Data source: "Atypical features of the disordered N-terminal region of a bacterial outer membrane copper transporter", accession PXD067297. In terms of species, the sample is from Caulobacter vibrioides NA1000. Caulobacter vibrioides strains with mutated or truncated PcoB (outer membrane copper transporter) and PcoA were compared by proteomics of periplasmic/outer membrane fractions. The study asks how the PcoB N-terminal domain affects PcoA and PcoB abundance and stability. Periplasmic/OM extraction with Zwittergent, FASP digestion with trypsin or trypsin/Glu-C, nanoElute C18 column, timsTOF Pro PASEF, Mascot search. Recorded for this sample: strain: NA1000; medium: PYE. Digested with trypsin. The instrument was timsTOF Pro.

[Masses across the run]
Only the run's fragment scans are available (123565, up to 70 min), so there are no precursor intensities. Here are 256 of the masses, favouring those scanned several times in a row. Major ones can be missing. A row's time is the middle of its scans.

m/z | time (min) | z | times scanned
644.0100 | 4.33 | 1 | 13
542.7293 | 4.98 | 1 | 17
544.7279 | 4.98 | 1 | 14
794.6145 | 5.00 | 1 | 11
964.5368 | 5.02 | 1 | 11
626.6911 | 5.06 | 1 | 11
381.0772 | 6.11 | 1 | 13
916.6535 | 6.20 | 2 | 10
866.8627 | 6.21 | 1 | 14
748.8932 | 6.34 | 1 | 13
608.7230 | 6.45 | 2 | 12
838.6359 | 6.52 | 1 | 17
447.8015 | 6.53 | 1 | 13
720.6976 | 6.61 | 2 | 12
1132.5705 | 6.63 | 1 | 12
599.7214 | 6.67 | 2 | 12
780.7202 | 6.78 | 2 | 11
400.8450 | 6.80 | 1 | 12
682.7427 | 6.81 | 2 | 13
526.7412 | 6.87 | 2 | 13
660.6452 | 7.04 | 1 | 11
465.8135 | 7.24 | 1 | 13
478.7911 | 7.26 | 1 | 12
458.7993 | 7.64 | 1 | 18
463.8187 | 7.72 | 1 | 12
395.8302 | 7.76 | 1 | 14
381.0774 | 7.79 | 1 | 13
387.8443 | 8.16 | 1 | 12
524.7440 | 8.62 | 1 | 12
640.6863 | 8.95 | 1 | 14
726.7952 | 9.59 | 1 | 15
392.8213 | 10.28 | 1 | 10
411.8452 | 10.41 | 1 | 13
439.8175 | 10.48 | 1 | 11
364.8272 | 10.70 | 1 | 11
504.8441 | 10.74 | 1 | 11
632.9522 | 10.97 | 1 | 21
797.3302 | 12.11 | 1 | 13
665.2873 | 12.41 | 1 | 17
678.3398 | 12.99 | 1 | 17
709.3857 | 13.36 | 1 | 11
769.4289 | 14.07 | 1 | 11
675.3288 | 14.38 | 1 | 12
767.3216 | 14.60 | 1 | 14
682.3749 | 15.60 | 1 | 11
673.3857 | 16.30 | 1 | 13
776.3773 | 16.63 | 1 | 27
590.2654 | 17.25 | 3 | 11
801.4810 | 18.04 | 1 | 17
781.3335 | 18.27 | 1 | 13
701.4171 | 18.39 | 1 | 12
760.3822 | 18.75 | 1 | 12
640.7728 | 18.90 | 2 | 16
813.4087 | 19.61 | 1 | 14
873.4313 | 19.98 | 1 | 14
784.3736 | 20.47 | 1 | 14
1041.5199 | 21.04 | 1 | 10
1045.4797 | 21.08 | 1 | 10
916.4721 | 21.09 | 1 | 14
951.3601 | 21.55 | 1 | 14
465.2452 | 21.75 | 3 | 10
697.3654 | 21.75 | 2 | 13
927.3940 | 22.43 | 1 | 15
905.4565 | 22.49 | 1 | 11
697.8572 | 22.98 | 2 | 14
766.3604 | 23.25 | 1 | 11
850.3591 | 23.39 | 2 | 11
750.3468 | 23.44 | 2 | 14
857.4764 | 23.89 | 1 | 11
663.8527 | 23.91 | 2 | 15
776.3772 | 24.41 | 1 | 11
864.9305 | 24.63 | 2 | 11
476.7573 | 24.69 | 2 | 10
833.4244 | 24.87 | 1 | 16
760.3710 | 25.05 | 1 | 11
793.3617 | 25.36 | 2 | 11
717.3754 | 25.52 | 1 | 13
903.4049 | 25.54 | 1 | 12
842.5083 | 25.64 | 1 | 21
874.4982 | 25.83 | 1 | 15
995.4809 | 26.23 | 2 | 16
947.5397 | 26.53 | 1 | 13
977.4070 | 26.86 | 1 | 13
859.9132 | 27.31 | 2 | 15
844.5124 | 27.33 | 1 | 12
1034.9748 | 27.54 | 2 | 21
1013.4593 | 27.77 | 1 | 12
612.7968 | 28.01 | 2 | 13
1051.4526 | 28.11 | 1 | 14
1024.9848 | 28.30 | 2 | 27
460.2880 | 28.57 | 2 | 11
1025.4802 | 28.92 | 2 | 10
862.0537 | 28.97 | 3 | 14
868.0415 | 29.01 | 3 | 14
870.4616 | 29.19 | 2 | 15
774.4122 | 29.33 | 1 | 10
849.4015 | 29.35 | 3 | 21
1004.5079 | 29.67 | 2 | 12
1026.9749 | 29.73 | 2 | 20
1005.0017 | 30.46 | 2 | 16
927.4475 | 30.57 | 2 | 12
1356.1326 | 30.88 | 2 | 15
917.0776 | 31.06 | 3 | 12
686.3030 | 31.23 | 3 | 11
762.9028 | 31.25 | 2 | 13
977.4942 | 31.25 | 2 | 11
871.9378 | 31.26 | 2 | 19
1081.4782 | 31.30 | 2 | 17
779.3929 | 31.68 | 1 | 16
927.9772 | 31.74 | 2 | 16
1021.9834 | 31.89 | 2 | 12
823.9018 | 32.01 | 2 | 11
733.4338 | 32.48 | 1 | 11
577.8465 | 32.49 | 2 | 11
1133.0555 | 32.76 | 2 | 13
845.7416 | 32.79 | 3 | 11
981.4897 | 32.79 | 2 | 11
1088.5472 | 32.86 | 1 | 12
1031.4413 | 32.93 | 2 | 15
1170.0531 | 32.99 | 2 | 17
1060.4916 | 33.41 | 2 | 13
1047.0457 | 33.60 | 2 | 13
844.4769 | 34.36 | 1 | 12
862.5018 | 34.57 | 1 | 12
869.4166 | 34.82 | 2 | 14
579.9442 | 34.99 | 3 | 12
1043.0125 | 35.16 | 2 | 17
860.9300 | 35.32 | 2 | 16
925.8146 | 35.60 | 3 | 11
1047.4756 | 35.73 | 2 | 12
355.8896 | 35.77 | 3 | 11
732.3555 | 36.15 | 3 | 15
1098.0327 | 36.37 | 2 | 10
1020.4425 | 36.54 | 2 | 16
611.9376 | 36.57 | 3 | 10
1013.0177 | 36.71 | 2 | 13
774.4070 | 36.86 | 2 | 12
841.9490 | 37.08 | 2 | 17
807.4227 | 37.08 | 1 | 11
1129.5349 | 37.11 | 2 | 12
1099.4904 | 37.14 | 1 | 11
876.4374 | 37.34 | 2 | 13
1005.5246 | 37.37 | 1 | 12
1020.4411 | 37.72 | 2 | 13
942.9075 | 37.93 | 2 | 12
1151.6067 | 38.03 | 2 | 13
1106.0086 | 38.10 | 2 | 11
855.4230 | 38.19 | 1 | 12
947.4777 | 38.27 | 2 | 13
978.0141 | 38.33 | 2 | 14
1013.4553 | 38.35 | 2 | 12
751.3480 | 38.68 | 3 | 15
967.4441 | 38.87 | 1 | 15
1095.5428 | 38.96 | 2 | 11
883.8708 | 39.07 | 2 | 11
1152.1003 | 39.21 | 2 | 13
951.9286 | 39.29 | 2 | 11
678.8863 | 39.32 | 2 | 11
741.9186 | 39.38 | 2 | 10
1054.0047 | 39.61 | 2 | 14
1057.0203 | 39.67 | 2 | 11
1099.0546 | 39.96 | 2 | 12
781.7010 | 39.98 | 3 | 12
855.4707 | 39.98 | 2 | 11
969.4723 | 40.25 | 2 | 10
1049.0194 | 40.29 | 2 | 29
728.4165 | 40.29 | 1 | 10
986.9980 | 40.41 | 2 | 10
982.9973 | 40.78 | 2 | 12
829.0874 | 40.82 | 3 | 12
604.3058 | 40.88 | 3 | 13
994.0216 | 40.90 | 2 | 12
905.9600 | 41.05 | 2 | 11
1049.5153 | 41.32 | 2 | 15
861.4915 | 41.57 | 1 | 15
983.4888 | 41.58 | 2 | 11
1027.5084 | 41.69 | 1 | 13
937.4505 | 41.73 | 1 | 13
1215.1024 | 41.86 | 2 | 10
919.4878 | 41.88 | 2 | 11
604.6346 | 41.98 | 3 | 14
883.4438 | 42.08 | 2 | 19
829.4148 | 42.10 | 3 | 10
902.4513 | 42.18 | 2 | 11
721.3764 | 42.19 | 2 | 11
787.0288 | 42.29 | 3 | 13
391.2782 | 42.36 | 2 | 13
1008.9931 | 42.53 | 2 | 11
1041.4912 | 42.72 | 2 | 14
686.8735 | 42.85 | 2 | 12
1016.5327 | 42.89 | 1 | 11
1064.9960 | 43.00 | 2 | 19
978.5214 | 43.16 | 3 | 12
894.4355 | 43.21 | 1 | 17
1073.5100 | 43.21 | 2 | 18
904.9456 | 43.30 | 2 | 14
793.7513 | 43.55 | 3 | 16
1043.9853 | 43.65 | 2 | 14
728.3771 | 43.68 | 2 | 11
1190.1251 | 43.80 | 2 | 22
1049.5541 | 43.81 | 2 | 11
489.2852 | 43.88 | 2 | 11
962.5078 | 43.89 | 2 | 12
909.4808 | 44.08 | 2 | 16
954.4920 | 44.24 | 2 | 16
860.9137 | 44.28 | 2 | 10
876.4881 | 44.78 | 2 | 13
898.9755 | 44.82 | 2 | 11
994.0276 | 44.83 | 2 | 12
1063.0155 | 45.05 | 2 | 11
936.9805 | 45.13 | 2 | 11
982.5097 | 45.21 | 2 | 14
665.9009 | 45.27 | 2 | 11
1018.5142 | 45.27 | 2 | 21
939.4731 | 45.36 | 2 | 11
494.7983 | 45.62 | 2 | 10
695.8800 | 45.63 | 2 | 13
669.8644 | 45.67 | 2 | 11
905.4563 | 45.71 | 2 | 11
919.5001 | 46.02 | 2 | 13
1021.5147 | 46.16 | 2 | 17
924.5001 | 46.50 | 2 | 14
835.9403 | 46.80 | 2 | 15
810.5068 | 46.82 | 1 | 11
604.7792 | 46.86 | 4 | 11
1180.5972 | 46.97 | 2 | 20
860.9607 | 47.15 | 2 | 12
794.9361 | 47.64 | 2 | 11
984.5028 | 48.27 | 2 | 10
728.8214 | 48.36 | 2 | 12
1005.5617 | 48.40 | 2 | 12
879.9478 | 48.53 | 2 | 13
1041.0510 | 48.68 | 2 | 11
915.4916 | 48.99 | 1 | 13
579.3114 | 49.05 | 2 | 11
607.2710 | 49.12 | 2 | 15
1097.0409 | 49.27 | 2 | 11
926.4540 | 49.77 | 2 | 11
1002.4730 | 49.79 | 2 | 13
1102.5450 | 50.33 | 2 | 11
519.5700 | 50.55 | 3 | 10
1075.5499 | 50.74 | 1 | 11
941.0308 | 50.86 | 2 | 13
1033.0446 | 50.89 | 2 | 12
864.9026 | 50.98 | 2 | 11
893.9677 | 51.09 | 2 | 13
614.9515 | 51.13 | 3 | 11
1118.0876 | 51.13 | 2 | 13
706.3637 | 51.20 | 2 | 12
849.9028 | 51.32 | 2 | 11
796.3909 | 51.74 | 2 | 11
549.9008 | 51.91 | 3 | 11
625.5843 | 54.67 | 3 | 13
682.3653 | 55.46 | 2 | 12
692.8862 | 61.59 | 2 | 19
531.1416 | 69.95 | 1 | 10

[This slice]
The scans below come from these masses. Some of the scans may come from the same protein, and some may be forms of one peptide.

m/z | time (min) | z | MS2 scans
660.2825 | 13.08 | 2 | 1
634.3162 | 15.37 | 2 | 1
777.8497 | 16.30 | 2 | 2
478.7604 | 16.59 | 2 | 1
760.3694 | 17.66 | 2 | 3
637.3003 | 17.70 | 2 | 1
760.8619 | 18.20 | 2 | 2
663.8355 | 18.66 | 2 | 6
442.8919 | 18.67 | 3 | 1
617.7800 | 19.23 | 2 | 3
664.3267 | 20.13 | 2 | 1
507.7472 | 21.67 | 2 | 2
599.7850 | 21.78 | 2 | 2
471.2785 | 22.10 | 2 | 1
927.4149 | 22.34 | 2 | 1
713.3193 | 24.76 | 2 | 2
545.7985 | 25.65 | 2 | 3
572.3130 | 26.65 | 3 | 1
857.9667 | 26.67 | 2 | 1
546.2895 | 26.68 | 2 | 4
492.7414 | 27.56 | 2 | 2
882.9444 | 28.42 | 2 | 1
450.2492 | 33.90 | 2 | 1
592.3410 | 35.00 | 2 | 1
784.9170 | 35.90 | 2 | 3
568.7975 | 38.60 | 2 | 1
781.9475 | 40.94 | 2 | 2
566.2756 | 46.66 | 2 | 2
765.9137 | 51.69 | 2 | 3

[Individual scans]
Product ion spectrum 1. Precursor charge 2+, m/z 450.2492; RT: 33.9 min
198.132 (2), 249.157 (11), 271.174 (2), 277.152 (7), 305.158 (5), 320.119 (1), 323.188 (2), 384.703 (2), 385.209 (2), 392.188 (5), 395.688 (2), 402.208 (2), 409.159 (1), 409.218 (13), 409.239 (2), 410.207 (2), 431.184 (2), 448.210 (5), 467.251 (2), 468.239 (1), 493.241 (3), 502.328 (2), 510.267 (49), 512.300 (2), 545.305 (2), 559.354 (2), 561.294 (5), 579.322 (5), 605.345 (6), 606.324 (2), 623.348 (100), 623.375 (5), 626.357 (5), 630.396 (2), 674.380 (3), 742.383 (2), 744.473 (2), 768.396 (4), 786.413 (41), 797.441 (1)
Candidate: LYLTSFR
Assignment confidence: 0.99
Protein: NADPH-dependent 7-cyano-7-deazaguanine reductase (queF, B8H0X4)
Interpreted peaks: 249.157 -> a2, 277.152 -> b2, 305.158 -> y2-NH3, 384.703 -> y6-H2O++, 392.188 -> y3-NH3, 409.218 -> y3, 493.241 -> y4-NH3, 510.267 -> y4, 605.345 -> y5-H2O, 606.324 -> y5-NH3, 623.348 -> y5, 768.396 -> y6-H2O, 786.413 -> y6

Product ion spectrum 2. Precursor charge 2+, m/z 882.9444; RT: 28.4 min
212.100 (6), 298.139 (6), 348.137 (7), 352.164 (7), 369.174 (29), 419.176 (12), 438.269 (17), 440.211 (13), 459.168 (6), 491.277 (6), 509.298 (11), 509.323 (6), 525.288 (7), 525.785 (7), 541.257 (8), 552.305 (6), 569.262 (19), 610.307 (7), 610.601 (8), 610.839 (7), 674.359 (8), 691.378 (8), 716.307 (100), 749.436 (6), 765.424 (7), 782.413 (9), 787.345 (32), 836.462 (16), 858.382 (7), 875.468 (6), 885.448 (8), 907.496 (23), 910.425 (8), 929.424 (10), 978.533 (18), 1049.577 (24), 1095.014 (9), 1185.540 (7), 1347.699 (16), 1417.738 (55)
Candidate: unidentified

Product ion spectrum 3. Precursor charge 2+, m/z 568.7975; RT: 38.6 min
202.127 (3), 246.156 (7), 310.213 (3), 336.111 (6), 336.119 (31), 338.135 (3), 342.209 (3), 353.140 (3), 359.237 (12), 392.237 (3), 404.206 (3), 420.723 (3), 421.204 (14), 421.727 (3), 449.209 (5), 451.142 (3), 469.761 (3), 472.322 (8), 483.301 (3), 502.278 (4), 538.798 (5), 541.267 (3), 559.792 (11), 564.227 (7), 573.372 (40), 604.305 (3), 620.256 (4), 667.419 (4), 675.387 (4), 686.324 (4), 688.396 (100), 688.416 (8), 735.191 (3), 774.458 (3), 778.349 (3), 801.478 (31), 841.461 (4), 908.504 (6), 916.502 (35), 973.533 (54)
Candidate: YGDLDTLLAR
Assignment confidence: 0.99
Protein: DNA polymerase I (polA, A0A0H3CCK5)
Interpreted peaks: 246.156 -> y2, 336.119 -> b3, 342.209 -> y3-NH3, 359.237 -> y3, 392.237 -> y7-H2O++, 421.204 -> a4, 449.209 -> b4, 472.322 -> y4, 559.792 -> precursor-H2O++, 564.227 -> b5, 573.372 -> y5, 688.396 -> y6, 778.349 -> b7, 801.478 -> y7, 916.502 -> y8, 973.533 -> y9

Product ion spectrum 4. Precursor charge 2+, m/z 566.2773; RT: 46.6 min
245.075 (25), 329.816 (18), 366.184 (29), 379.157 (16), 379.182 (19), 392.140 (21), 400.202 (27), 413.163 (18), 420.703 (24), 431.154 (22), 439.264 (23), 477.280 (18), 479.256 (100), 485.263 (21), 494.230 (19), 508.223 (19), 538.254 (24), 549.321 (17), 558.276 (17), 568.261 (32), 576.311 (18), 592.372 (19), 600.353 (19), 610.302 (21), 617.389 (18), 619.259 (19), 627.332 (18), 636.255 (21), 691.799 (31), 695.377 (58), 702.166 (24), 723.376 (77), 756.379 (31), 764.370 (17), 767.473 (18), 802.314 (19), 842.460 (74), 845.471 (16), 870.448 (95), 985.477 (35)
Candidate: LHDLPFFNE
Assignment confidence: 0.98
Protein: NADPH-dependent FMN reductase family protein (CCNA_01605, A0A0H3C714)
Interpreted peaks: 245.075 -> y2-NH3, 392.140 -> y3-NH3, 479.256 -> b4, 576.311 -> b5, 636.255 -> y5-NH3, 723.376 -> b6, 870.448 -> b7

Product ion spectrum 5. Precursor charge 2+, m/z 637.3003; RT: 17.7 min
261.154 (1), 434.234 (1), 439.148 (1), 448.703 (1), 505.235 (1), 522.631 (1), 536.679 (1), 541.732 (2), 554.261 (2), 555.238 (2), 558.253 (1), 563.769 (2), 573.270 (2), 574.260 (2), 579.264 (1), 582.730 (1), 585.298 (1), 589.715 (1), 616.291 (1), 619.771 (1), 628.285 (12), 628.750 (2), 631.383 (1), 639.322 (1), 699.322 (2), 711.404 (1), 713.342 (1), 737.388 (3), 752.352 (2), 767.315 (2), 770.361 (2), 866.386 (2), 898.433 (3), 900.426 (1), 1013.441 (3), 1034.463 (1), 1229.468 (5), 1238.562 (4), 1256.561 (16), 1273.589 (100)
Candidate: QGERPMAQDNK
Assignment confidence: 0.85
Protein: Chaperone protein DnaK (dnaK, P20442)
Interpreted peaks: 261.154 -> y2, 555.238 -> b10-H2O++, 558.253 -> y5-NH3, 573.270 -> y10++, 628.285 -> precursor-H2O++, 699.322 -> b6, 752.352 -> b7-H2O, 770.361 -> b7, 1013.441 -> b9, 1273.589 -> precursor

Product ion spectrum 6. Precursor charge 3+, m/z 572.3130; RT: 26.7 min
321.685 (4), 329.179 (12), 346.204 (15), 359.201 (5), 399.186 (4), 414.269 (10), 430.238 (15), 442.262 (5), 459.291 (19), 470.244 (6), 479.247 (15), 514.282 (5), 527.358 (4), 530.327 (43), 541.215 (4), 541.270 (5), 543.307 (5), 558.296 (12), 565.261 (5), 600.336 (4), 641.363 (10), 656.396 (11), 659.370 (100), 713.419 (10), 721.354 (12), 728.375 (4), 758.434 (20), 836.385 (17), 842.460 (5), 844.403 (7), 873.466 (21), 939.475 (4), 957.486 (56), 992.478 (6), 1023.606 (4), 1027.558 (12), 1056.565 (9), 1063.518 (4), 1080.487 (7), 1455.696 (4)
Candidate: LKTALEGEDVEAIQAK
Assignment confidence: 0.99
Protein: Chaperone protein DnaK (dnaK, P20442)
Interpreted peaks: 329.179 -> y3-NH3, 346.204 -> y3, 414.269 -> b4, 442.262 -> y4-NH3, 459.291 -> y4, 470.244 -> b9-H2O++, 479.247 -> b9++, 527.358 -> b5, 530.327 -> y5, 641.363 -> y6-H2O, 656.396 -> b6, 659.370 -> y6, 713.419 -> b7, 728.375 -> y14-H2O++, 758.434 -> y7, 842.460 -> b8, 873.466 -> y8, 939.475 -> b9-H2O, 957.486 -> b9, 1056.565 -> b10

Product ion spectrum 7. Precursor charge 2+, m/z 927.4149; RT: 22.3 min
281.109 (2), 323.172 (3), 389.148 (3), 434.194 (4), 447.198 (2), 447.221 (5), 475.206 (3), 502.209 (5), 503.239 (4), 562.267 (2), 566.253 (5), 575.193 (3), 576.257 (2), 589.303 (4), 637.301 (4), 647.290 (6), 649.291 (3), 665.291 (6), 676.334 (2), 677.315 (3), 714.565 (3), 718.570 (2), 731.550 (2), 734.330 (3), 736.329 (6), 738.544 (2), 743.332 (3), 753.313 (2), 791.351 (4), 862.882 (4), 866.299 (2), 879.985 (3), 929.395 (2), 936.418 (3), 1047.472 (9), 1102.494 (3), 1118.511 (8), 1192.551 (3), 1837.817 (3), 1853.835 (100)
Candidate: LGEAMYAAQQGSAEGGDAK
Assignment confidence: 0.90
Protein: Chaperone protein DnaK (dnaK, P20442)
Interpreted peaks: 389.148 -> int GEAM, 447.221 -> y5, 576.257 -> y6, 637.301 -> a6, 647.290 -> y7, 665.291 -> b6, 734.330 -> y8, 736.329 -> b7, 791.351 -> y9, 1047.472 -> y11, 1102.494 -> b11-H2O, 1118.511 -> y12, 1853.835 -> precursor

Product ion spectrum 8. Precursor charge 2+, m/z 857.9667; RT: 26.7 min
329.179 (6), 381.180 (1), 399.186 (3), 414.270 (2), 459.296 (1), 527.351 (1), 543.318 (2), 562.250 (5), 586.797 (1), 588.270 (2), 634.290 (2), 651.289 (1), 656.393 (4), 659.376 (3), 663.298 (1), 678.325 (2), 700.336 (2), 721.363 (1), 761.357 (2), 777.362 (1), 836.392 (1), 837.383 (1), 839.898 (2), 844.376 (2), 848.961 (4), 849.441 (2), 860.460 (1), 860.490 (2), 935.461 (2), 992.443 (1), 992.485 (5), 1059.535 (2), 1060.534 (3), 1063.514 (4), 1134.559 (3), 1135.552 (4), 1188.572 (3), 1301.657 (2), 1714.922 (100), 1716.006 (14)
Same neutral mass as scan 6, in a different charge state and at about the same time. Recurring here: scan 6's b4, b5, b6, y4 and y6.
Candidate: LKTALEGEDVEAIQAK
Assignment confidence: 0.85
Protein: Chaperone protein DnaK (dnaK, P20442)
Interpreted peaks: 329.179 -> y3-NH3, 414.270 -> b4, 459.296 -> y4, 527.351 -> b5, 656.393 -> b6, 659.376 -> y6, 678.325 -> y13-NH3++, 848.961 -> precursor-H2O++, 849.441 -> precursor-NH3++, 1059.535 -> y10, 1060.534 -> y10 isotope, 1188.572 -> y11, 1301.657 -> y12, 1714.922 -> precursor

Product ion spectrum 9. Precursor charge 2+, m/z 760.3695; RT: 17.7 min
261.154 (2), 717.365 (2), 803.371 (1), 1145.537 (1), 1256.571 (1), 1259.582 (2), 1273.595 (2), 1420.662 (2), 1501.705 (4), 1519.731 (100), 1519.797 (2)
Candidate: VFQGERPMAQDNK
Assignment confidence: 0.90
Protein: Chaperone protein DnaK (dnaK, P20442)
Interpreted peaks: 261.154 -> y2, 717.365 -> b6, 803.371 -> y7, 1145.537 -> y10, 1256.571 -> y11-NH3, 1259.582 -> b11, 1273.595 -> y11, 1420.662 -> y12, 1519.731 -> precursor

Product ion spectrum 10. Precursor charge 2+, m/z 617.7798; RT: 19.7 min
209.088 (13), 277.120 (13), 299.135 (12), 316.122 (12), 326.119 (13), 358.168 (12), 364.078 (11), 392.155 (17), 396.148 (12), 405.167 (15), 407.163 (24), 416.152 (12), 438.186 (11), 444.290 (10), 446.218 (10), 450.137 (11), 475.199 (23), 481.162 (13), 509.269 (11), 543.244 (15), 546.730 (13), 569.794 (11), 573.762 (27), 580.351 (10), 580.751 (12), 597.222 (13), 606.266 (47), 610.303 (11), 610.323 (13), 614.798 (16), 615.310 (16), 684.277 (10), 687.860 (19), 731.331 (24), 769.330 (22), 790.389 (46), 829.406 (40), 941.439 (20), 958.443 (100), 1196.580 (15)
Candidate: FEEVDDNKPAA
Assignment confidence: 0.60
Protein: Chaperone protein DnaK (dnaK, P20442), if the peptide is right
Interpreted peaks: 277.120 -> b2, 615.310 -> y6, 829.406 -> y8, 941.439 -> y9-NH3, 958.443 -> y9

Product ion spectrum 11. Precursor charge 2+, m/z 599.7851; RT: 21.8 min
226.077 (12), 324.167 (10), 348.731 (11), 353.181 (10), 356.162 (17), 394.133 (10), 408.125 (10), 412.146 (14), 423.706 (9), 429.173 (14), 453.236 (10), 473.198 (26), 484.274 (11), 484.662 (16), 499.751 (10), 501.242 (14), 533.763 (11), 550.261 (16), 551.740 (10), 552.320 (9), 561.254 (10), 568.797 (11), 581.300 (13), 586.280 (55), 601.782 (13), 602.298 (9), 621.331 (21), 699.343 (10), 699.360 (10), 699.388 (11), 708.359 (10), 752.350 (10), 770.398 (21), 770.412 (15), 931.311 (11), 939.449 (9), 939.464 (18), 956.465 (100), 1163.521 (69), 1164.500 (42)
Candidate: NQGEAILHSTE
Assignment confidence: 0.99
Protein: Chaperone protein DnaK (dnaK, P20442)
Interpreted peaks: 412.146 -> b4-NH3, 423.706 -> b8-NH3++, 429.173 -> b4, 473.198 -> y4, 533.763 -> y10-H2O++, 586.280 -> y5, 699.360 -> y6, 708.359 -> b7-H2O, 770.398 -> y7, 956.465 -> y9

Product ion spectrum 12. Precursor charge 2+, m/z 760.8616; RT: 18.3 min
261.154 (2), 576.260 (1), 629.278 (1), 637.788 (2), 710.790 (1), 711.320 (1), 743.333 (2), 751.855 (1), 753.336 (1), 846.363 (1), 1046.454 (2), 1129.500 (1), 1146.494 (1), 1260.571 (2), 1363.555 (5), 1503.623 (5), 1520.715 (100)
Candidate: VFQGERPMAQ[+0.9840]DNK
Assignment confidence: 0.85
Protein: Chaperone protein DnaK (dnaK, P20442)
Interpreted peaks: 261.154 -> y2, 576.260 -> y5, 629.278 -> y11-NH3++, 637.788 -> y11++, 711.320 -> y12++, 751.855 -> precursor-H2O++, 1129.500 -> y10-NH3, 1260.571 -> b11, 1520.715 -> precursor

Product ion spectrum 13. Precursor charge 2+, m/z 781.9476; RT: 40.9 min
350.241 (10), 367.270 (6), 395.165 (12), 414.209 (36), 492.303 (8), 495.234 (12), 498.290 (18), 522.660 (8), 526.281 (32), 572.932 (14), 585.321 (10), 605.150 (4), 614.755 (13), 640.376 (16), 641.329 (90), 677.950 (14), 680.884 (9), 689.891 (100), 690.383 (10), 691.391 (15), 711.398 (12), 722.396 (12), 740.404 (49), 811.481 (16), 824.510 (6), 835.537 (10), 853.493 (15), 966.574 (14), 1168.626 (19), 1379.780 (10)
Candidate: LAPLSDILVGQAHTK
Assignment confidence: 0.90
Protein: NADPH-dependent FMN reductase family protein (CCNA_01605, A0A0H3C714)
Interpreted peaks: 641.329 -> y6, 680.884 -> y13-H2O++, 689.891 -> y13++, 722.396 -> y7-H2O, 740.404 -> y7, 853.493 -> y8, 966.574 -> y9, 1168.626 -> y11

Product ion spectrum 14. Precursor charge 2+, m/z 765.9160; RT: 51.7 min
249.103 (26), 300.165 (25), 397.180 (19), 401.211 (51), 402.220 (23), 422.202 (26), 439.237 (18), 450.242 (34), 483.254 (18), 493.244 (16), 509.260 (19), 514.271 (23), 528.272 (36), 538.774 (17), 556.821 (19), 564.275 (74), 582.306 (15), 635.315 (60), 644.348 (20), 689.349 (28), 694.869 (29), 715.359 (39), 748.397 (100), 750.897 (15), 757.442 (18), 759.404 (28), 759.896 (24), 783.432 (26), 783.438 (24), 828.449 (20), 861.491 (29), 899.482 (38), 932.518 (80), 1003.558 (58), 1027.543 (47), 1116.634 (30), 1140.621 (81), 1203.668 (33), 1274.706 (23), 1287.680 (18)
Candidate: GAGAASLAALLAYPER
Assignment confidence: 0.99
Protein: L-threonine dehydratase catabolic TdcB (CCNA_03750, A0A0H3CE74)
Interpreted peaks: 397.180 -> b6-H2O, 401.211 -> y3, 528.272 -> b7, 564.275 -> y4, 635.315 -> y5, 748.397 -> y6, 783.438 -> b10, 861.491 -> y7, 932.518 -> y8, 1003.558 -> y9, 1116.634 -> y10, 1203.668 -> y11, 1274.706 -> y12

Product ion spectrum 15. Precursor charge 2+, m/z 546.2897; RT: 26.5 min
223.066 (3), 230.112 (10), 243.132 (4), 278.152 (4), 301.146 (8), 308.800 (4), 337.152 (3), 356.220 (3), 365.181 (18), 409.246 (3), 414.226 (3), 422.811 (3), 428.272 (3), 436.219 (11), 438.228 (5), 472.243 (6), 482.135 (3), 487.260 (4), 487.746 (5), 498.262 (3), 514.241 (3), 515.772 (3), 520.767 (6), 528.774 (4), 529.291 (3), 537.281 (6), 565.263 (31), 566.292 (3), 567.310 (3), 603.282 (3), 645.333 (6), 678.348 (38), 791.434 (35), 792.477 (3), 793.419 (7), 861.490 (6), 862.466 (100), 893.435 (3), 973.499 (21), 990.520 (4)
Candidate: TQALIQ[+0.9840]ASMK
Assignment confidence: 0.99
Protein: Chaperone protein DnaK (dnaK, P20442)
Interpreted peaks: 230.112 -> b2, 243.132 -> int IQ[+0.9840], 278.152 -> y2, 301.146 -> b3, 365.181 -> y3, 414.226 -> b4, 436.219 -> y4, 537.281 -> precursor-H2O++, 565.263 -> y5, 678.348 -> y6, 791.434 -> y7, 862.466 -> y8, 973.499 -> y9-NH3, 990.520 -> y9

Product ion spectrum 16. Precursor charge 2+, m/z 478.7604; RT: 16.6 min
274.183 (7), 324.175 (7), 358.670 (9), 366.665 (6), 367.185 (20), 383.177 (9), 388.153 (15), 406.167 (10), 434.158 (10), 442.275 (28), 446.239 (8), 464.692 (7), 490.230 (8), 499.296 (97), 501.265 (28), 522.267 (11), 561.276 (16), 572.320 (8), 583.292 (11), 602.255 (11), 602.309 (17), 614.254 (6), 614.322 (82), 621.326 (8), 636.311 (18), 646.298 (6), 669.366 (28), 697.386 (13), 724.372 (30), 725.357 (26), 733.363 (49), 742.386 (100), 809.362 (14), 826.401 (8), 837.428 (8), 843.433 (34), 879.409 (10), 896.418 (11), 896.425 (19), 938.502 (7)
Candidate: LTQDGPAVR
Assignment confidence: 0.99
Protein: DNA polymerase I (polA, A0A0H3CCK5)
Interpreted peaks: 274.183 -> y2, 442.275 -> y4, 499.296 -> y5, 614.322 -> y6, 724.372 -> y7-H2O, 725.357 -> y7-NH3, 742.386 -> y7, 826.401 -> y8-NH3, 843.433 -> y8

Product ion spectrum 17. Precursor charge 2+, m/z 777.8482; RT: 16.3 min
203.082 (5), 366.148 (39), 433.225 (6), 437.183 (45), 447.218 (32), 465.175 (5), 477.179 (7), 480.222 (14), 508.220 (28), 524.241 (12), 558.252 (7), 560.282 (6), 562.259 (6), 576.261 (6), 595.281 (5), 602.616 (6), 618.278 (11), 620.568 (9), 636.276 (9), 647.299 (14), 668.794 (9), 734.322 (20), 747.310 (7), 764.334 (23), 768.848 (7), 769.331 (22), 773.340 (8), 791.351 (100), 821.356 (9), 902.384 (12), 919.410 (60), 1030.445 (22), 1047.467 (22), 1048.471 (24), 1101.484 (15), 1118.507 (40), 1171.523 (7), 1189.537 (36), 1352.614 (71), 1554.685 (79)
Relative to scan 7, this peptide measures about 299.13 Da lighter. Recurring here: that scan's y5, y6, y7, y8, y9, y11 and y12. Shifted by that mass: that scan's b6 to 366.148 (b3 here).
Candidate: AMYAAQQGSAEGGDAK
Assignment confidence: 0.99
Protein: Chaperone protein DnaK (dnaK, P20442)
Interpreted peaks: 203.082 -> b2, 366.148 -> b3, 437.183 -> b4, 447.218 -> y5, 508.220 -> b5, 524.241 -> y11++, 558.252 -> y6-H2O, 576.261 -> y6, 595.281 -> y13++, 618.278 -> b6-H2O, 636.276 -> b6, 647.299 -> y7, 734.322 -> y8, 747.310 -> b7-NH3, 764.334 -> b7, 768.848 -> precursor-H2O++, 769.331 -> precursor-NH3++, 773.340 -> y9-H2O, 791.351 -> y9, 821.356 -> b8, 902.384 -> y10-NH3, 919.410 -> y10, 1030.445 -> y11-NH3, 1047.467 -> y11, 1048.471 -> y11 isotope, 1101.484 -> y12-NH3, 1118.507 -> y12, 1171.523 -> y13-H2O, 1189.537 -> y13, 1352.614 -> y14, 1554.685 -> precursor

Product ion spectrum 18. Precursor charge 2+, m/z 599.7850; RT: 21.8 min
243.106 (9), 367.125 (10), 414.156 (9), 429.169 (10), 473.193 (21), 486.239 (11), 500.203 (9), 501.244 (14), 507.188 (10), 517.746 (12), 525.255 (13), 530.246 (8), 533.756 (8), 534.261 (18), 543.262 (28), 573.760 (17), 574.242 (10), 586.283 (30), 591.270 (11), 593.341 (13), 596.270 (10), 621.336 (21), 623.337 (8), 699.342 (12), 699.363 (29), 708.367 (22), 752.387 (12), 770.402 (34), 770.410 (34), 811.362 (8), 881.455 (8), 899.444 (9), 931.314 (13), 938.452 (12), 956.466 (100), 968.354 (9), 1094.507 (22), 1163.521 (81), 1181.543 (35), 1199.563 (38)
Same precursor as scan 11 and at about the same time. Shared peaks include that scan's b4, y4, y5, y6, y7 and y9.
Candidate: NQGEAILHSTE
Assignment confidence: 0.99
Protein: Chaperone protein DnaK (dnaK, P20442)
Interpreted peaks: 243.106 -> b2, 429.169 -> b4, 473.193 -> y4, 500.203 -> b5, 517.746 -> b10-NH3++, 533.756 -> y10-H2O++, 534.261 -> y10-NH3++, 586.283 -> y5, 591.270 -> precursor-NH3++, 596.270 -> b6-NH3, 699.363 -> y6, 708.367 -> b7-H2O, 752.387 -> y7-H2O, 770.402 -> y7, 899.444 -> y8, 938.452 -> y9-H2O, 956.466 -> y9

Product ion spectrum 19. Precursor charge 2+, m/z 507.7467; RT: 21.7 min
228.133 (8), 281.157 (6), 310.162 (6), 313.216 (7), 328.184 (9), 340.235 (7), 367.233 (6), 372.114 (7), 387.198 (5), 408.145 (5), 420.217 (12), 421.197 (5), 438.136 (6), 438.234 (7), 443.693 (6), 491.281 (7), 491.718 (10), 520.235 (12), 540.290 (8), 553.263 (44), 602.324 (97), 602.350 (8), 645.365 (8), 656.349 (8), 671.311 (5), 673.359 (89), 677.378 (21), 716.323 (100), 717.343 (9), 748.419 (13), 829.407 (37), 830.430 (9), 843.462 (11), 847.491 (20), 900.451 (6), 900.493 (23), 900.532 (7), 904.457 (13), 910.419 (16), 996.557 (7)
Candidate: NALYDQYK
Assignment confidence: 0.99
Protein: DNA polymerase I (polA, A0A0H3CCK5)
Interpreted peaks: 281.157 -> b3-H2O, 438.234 -> y3, 520.235 -> int LYDQ, 553.263 -> y4, 716.323 -> y5, 829.407 -> y6, 900.451 -> y7

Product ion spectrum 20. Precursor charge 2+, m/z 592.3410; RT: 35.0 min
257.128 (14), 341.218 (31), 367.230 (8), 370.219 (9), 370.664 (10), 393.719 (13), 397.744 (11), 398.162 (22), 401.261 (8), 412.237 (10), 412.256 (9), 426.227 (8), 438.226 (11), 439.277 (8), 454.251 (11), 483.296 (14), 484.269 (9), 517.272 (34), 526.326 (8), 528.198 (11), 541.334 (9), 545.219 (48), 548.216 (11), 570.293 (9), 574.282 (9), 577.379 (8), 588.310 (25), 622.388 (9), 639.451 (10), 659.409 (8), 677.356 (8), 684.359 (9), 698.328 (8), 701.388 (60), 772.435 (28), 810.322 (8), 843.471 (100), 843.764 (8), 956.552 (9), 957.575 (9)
Candidate: NLIAAIAPSTGR
Assignment confidence: 0.99
Protein: DNA polymerase I (polA, A0A0H3CCK5)
Interpreted peaks: 341.218 -> b3, 412.256 -> b4, 483.296 -> b5, 517.272 -> y5, 570.293 -> y6-H2O, 588.310 -> y6, 684.359 -> y7-NH3, 701.388 -> y7, 772.435 -> y8, 843.471 -> y9, 956.552 -> y10

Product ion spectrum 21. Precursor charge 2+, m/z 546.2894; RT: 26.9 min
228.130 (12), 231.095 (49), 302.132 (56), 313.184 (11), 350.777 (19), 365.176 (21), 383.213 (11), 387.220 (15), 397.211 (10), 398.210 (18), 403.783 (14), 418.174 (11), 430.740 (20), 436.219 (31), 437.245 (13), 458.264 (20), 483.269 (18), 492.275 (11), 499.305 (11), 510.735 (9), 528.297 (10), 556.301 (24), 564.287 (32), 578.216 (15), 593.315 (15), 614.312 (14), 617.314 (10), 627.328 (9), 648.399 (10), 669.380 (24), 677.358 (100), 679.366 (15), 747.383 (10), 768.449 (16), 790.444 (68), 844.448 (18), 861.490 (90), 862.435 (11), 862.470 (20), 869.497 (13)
Candidate: TQ[+0.9840]ALIQASMK
Assignment confidence: 0.95
Protein: Chaperone protein DnaK (dnaK, P20442)
Interpreted peaks: 231.095 -> b2, 302.132 -> b3, 313.184 -> int IQA, 365.176 -> y3, 387.220 -> y7-NH3++, 397.211 -> b4-H2O, 418.174 -> int QASM, 436.219 -> y4, 528.297 -> b5, 564.287 -> y5, 677.358 -> y6, 790.444 -> y7, 844.448 -> y8-NH3, 861.490 -> y8

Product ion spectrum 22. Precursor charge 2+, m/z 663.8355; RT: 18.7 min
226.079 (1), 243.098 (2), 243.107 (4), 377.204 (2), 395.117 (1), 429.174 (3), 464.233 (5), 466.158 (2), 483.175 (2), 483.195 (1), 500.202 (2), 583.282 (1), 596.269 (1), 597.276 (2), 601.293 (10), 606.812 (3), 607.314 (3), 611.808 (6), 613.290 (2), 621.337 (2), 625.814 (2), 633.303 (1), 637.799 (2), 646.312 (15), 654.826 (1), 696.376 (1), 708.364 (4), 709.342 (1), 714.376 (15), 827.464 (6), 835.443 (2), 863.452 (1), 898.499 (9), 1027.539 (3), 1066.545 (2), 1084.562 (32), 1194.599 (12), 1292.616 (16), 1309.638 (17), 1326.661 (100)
Compared with scan 11, this peptide measures about 128.10 Da heavier. Shared peaks include scan 11's b4. Shifted by that mass: scan 11's y4 to 601.293 (y5 here), y5 to 714.376 (y6 here), y6 to 827.464 (y7 here), y7 to 898.499 (y8 here), y9 to 1084.562 (y10 here).
Candidate: NQGEAILHSTEK
Assignment confidence: 0.99
Protein: Chaperone protein DnaK (dnaK, P20442)
Interpreted peaks: 226.079 -> b2-NH3, 243.107 -> b2, 377.204 -> y3, 429.174 -> b4, 464.233 -> y4, 483.175 -> b5-NH3, 500.202 -> b5, 583.282 -> y5-H2O, 596.269 -> b6-NH3, 601.293 -> y5, 606.812 -> y11++, 607.314 -> y11++ isotope, 613.290 -> b6, 654.826 -> precursor-H2O++, 696.376 -> y6-H2O, 708.364 -> b7-H2O, 709.342 -> b7-NH3, 714.376 -> y6, 827.464 -> y7, 835.443 -> a8, 863.452 -> b8, 898.499 -> y8, 1027.539 -> y9, 1066.545 -> y10-H2O, 1084.562 -> y10, 1194.599 -> y11-H2O, 1326.661 -> precursor

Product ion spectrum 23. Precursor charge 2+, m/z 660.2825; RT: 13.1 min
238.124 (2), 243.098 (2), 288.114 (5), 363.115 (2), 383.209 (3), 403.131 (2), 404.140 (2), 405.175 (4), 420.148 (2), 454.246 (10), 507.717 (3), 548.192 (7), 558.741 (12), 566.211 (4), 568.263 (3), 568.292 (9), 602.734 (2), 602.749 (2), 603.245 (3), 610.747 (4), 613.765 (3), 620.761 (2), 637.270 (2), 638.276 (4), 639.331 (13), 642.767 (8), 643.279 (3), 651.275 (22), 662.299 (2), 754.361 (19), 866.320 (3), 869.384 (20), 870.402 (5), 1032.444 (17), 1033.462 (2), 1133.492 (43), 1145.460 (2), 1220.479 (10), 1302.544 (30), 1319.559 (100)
Candidate: GETYDDANAHAR
Assignment confidence: 0.99
Protein: L-threonine dehydratase catabolic TdcB (CCNA_03750, A0A0H3CE74)
Interpreted peaks: 288.114 -> b3, 383.209 -> y3, 454.246 -> y4, 507.717 -> y9-H2O++, 548.192 -> b5-H2O, 558.741 -> y10-NH3++, 566.211 -> b5, 568.292 -> y5, 639.331 -> y6, 651.275 -> precursor-H2O++, 754.361 -> y7, 866.320 -> b8, 869.384 -> y8, 1032.444 -> y9, 1133.492 -> y10, 1145.460 -> b11, 1319.559 -> precursor

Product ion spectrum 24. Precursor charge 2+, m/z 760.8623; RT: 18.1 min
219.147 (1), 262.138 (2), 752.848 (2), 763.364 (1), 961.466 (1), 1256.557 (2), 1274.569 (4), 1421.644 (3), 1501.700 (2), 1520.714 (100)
Against scan 9, this peptide measures about 0.99 Da heavier. Shifted by that mass: scan 9's y2 to 262.138, y11 to 1274.569, y12 to 1421.644.
Candidate: VFQGERPMAQDN[+0.9840]K
Assignment confidence: 0.65
Alternative assignments: VFQ[+0.9840]GERPMAQDNK - 0.05
These differ only in where the modification sits.
Protein: Chaperone protein DnaK (dnaK, P20442), if the peptide is right
Interpreted peaks for the leading candidate: 219.147 -> a2, 262.138 -> y2, 1256.557 -> y11-H2O, 1274.569 -> y11, 1421.644 -> y12, 1520.714 -> precursor

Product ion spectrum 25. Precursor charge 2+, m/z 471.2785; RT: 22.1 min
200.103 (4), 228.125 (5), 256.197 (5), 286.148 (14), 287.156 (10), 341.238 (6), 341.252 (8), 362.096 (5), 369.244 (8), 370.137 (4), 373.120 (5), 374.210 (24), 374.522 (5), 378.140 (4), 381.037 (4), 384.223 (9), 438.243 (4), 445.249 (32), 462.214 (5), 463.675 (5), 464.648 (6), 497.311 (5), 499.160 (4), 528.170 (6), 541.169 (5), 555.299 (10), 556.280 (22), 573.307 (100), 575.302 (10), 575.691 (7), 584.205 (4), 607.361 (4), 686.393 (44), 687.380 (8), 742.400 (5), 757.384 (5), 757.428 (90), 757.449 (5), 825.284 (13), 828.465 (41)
Candidate: LAAIQAAAGR
Assignment confidence: 0.99
Protein: L-threonine dehydratase catabolic TdcB (CCNA_03750, A0A0H3CE74)
Interpreted peaks: 200.103 -> int QA, 286.148 -> y3-NH3, 287.156 -> y6++, 341.252 -> a4, 369.244 -> b4, 374.210 -> y4, 384.223 -> int AAIQ, 445.249 -> y5, 497.311 -> b5, 556.280 -> y6-NH3, 573.307 -> y6, 686.393 -> y7, 757.428 -> y8, 828.465 -> y9

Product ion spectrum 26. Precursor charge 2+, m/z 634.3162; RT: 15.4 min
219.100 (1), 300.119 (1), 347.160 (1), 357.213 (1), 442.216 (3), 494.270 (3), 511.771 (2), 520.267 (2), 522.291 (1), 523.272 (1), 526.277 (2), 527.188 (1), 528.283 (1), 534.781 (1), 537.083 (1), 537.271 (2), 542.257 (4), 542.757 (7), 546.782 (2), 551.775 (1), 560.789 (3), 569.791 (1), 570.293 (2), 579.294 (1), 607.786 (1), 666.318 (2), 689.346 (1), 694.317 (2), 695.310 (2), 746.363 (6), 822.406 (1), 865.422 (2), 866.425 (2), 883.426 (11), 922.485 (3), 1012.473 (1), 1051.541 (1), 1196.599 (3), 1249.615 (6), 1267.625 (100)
Candidate: ALAEHGDKVGAAE
Assignment confidence: 0.99
Protein: Chaperone protein DnaK (dnaK, P20442)
Interpreted peaks: 219.100 -> y2, 347.160 -> y4, 442.216 -> y9++, 542.257 -> y11++, 551.775 -> b12-H2O++, 560.789 -> b12++, 579.294 -> b6, 666.318 -> a7, 689.346 -> y7, 694.317 -> b7, 746.363 -> y8, 822.406 -> b8, 865.422 -> y9-H2O, 866.425 -> y9-H2O isotope, 883.426 -> y9, 1012.473 -> y10, 1196.599 -> y12, 1267.625 -> precursor

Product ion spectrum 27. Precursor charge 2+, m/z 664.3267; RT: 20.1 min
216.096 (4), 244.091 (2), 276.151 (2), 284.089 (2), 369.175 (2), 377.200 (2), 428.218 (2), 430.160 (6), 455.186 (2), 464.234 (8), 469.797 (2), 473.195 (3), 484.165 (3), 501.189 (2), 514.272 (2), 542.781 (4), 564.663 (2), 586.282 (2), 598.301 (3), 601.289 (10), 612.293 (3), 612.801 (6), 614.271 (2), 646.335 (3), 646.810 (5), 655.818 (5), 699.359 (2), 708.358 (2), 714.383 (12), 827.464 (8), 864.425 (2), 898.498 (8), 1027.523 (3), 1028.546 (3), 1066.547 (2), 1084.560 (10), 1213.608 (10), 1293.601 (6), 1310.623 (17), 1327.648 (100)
Compared with scan 22, the neutral mass is about 0.98 Da heavier. Recurring here: that scan's y3, y4, y5, y6, y7, y8, y9 and y10. Moved by the same mass: scan 22's b2 to 244.091, b4 to 430.160, b5 to 501.189, b6 to 614.271, b8 to 864.425.
Candidate: NQ[+0.9840]GEAILHSTEK
Assignment confidence: 0.90
Alternative assignments: N[+0.9840]QGEAILHSTEK - 0.05
These differ only in where the modification sits.
Protein: Chaperone protein DnaK (dnaK, P20442)
Interpreted peaks for the leading candidate: 216.096 -> a2, 244.091 -> b2, 276.151 -> y2, 284.089 -> b3-NH3, 377.200 -> y3, 430.160 -> b4, 455.186 -> int HSTE, 464.234 -> y4, 473.195 -> a5, 484.165 -> b5-NH3, 501.189 -> b5, 514.272 -> y9++, 542.781 -> y10++, 586.282 -> a6, 598.301 -> y11-H2O++, 601.289 -> y5, 614.271 -> b6, 655.818 -> precursor-NH3++, 714.383 -> y6, 827.464 -> y7, 864.425 -> b8, 898.498 -> y8, 1027.523 -> y9, 1066.547 -> y10-H2O, 1084.560 -> y10, 1213.608 -> y11, 1327.648 -> precursor

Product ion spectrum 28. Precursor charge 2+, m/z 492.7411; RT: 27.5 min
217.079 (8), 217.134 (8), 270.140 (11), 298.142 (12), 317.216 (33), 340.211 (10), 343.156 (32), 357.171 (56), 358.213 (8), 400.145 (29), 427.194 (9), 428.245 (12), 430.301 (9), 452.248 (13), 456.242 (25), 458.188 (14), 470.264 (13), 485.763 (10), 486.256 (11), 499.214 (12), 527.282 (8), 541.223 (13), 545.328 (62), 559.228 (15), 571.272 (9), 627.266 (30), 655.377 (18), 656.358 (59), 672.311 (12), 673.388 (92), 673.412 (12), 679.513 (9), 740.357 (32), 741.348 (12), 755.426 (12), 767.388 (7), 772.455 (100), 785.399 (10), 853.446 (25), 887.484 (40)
Candidate: MLLQVHDE
Assignment confidence: 0.99
Protein: DNA polymerase I (polA, A0A0H3CCK5)
Interpreted peaks: 217.134 -> a2, 340.211 -> b3-H2O, 358.213 -> b3, 400.145 -> y3, 499.214 -> y4, 627.266 -> y5, 740.357 -> y6, 853.446 -> y7

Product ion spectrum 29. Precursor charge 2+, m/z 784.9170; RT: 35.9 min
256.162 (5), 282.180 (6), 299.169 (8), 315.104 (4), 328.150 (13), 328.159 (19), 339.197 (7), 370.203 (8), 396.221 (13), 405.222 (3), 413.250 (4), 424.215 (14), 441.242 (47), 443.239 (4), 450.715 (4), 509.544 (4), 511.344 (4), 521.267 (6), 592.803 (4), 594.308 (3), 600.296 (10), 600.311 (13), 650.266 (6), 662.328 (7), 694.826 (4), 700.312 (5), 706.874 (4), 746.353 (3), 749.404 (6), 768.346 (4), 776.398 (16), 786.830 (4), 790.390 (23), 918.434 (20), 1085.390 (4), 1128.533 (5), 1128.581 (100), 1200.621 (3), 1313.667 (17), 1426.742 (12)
Candidate: AAINAPIQGAAADVMR
Assignment confidence: 0.99
Protein: DNA polymerase I (polA, A0A0H3CCK5)
Interpreted peaks: 256.162 -> b3, 282.180 -> int API, 299.169 -> int AIN, 328.159 -> int QGAA, 370.203 -> b4, 396.221 -> int INAP, 405.222 -> y3, 413.250 -> a5, 424.215 -> b5-NH3, 441.242 -> b5, 450.715 -> y9-H2O++, 521.267 -> b6-NH3, 600.311 -> y12++, 662.328 -> y6, 749.404 -> y15++, 776.398 -> precursor-NH3++, 790.390 -> y8, 918.434 -> y9, 1128.581 -> y11, 1313.667 -> y13, 1426.742 -> y14

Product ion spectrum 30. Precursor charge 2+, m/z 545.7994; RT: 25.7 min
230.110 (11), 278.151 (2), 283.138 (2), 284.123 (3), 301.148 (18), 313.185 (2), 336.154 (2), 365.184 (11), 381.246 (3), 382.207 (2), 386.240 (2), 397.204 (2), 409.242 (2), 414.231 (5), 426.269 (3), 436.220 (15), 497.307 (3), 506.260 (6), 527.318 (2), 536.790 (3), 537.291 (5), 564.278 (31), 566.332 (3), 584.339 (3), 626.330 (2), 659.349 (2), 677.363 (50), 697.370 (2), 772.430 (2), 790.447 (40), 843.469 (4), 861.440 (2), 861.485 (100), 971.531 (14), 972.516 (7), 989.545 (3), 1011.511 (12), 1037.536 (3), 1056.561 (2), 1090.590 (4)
Against scan 21, this peptide measures about 0.98 Da lighter. Shared peaks include that scan's y3, y4, y5, y6, y7 and y8. Moved by the same mass: that scan's b2 to 230.110, b3 to 301.148, b5 to 527.318.
Candidate: TQALIQASMK
Assignment confidence: 0.99
Protein: Chaperone protein DnaK (dnaK, P20442)
Interpreted peaks: 230.110 -> b2, 278.151 -> y2, 283.138 -> b3-H2O, 284.123 -> b3-NH3, 301.148 -> b3, 313.185 -> int QAL, 365.184 -> y3, 386.240 -> a4, 397.204 -> b4-NH3, 414.231 -> b4, 426.269 -> int QALI, 436.220 -> y4, 527.318 -> b5, 536.790 -> precursor-H2O++, 537.291 -> precursor-NH3++, 564.278 -> y5, 659.349 -> y6-H2O, 677.363 -> y6, 772.430 -> y7-H2O, 790.447 -> y7, 843.469 -> y8-H2O, 861.485 -> y8, 971.531 -> y9-H2O, 972.516 -> y9-NH3, 989.545 -> y9, 1090.590 -> precursor

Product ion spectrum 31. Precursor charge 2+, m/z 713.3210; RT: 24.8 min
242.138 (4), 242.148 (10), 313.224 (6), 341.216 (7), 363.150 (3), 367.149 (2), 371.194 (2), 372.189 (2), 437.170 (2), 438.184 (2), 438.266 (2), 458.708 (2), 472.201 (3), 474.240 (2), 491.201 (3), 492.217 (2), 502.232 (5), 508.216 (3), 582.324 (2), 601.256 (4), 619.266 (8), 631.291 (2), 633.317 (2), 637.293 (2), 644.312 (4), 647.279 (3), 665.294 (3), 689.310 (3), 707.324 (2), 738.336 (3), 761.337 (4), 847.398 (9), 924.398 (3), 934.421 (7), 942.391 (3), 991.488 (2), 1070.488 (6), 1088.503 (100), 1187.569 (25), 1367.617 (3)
Candidate: LGEAMYAAQQGSAE
Assignment confidence: 0.90
Protein: Chaperone protein DnaK (dnaK, P20442)
Interpreted peaks: 363.150 -> y4, 371.194 -> b4, 474.240 -> a5, 491.201 -> y5, 502.232 -> b5, 601.256 -> y6-H2O, 619.266 -> y6, 647.279 -> b6-H2O, 665.294 -> b6, 761.337 -> y8, 924.398 -> y9

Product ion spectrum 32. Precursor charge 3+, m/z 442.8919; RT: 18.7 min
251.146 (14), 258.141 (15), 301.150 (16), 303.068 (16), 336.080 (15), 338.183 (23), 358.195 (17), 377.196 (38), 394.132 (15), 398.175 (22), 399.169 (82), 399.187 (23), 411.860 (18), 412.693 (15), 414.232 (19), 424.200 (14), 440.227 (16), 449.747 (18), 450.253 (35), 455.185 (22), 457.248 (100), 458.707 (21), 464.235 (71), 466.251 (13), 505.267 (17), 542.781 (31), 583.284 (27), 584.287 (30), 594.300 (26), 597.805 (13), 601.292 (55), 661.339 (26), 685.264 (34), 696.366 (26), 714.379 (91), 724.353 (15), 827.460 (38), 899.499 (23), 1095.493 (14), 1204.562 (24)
Same neutral mass as scan 22, in a different charge state and at about the same time. Shared peaks include that scan's y3, y4, y5, y6 and y7.
Candidate: NQGEAILHSTEK
Assignment confidence: 0.99
Protein: Chaperone protein DnaK (dnaK, P20442)
Interpreted peaks: 258.141 -> y2-H2O, 301.150 -> y5++, 338.183 -> int LHS, 377.196 -> y3, 414.232 -> y7++, 449.747 -> y8++, 455.185 -> int HSTE, 464.235 -> y4, 505.267 -> y9-H2O++, 542.781 -> y10++, 583.284 -> y5-H2O, 597.805 -> y11-H2O++, 601.292 -> y5, 696.366 -> y6-H2O, 714.379 -> y6, 827.460 -> y7

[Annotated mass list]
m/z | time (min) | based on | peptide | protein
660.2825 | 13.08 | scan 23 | GETYDDANAHAR | L-threonine dehydratase catabolic TdcB (A0A0H3CE74)
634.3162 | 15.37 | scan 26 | ALAEHGDKVGAAE | dnaK
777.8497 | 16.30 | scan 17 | AMYAAQQGSAEGGDAK | dnaK
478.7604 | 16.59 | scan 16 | LTQDGPAVR | polA
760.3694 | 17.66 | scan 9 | VFQGERPMAQDNK | dnaK
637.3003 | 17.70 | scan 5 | QGERPMAQDNK | dnaK
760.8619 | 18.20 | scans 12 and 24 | VFQGERPMAQ[+0.9840]DNK | dnaK
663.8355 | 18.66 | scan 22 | NQGEAILHSTEK | dnaK
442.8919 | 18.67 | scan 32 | NQGEAILHSTEK | dnaK
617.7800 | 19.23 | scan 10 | FEEVDDNKPAA (uncertain) | dnaK, if the peptide is right
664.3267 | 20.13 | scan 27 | NQ[+0.9840]GEAILHSTEK (site uncertain) | dnaK
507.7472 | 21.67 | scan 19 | NALYDQYK | polA
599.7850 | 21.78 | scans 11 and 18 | NQGEAILHSTE | dnaK
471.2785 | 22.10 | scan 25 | LAAIQAAAGR | L-threonine dehydratase catabolic TdcB (A0A0H3CE74)
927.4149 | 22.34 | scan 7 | LGEAMYAAQQGSAEGGDAK | dnaK
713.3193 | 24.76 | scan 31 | LGEAMYAAQQGSAE | dnaK
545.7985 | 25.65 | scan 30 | TQALIQASMK | dnaK
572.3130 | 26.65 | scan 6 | LKTALEGEDVEAIQAK | dnaK
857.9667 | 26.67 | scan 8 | LKTALEGEDVEAIQAK | dnaK
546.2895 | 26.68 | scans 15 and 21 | TQALIQ[+0.9840]ASMK | dnaK
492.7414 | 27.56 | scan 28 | MLLQVHDE | polA
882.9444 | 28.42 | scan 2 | not assigned | -
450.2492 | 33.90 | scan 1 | LYLTSFR | queF
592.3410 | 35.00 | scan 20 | NLIAAIAPSTGR | polA
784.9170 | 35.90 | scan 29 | AAINAPIQGAAADVMR | polA
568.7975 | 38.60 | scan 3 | YGDLDTLLAR | polA
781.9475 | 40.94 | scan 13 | LAPLSDILVGQAHTK | NADPH-dependent FMN reductase family protein (A0A0H3C714)
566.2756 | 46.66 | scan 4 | LHDLPFFNE | NADPH-dependent FMN reductase family protein (A0A0H3C714)
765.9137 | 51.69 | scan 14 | GAGAASLAALLAYPER | L-threonine dehydratase catabolic TdcB (A0A0H3CE74)

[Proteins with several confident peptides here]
- Scans 3, 16, 19, 20, 28 and 29: 6 peptides of DNA polymerase I (polA, A0A0H3CCK5). These scans cover residues 15-23, 90-97, 227-236, 674-685, 873-888 and 907-914 of its 963 residues.
- Scans 4 and 13: 2 peptides of NADPH-dependent FMN reductase family protein (CCNA_01605, A0A0H3C714). These scans cover residues 38-46 and 135-149 of its 179 residues.
- Scans 5, 6, 7, 8, 9, 11, 12, 15, 17, 18, 21, 22, 26, 27, 30, 31 and 32: 10 peptides of Chaperone protein DnaK (dnaK, P20442). These scans cover residues 435-447, 532-556 and 567-611 of its 631 residues. Scans 10 and 24 may belong here too.
- Scans 14, 23 and 25: 3 peptides of L-threonine dehydratase catabolic TdcB (CCNA_03750, A0A0H3CE74). These scans cover residues 5-14, 122-133 and 275-290 of its 400 residues.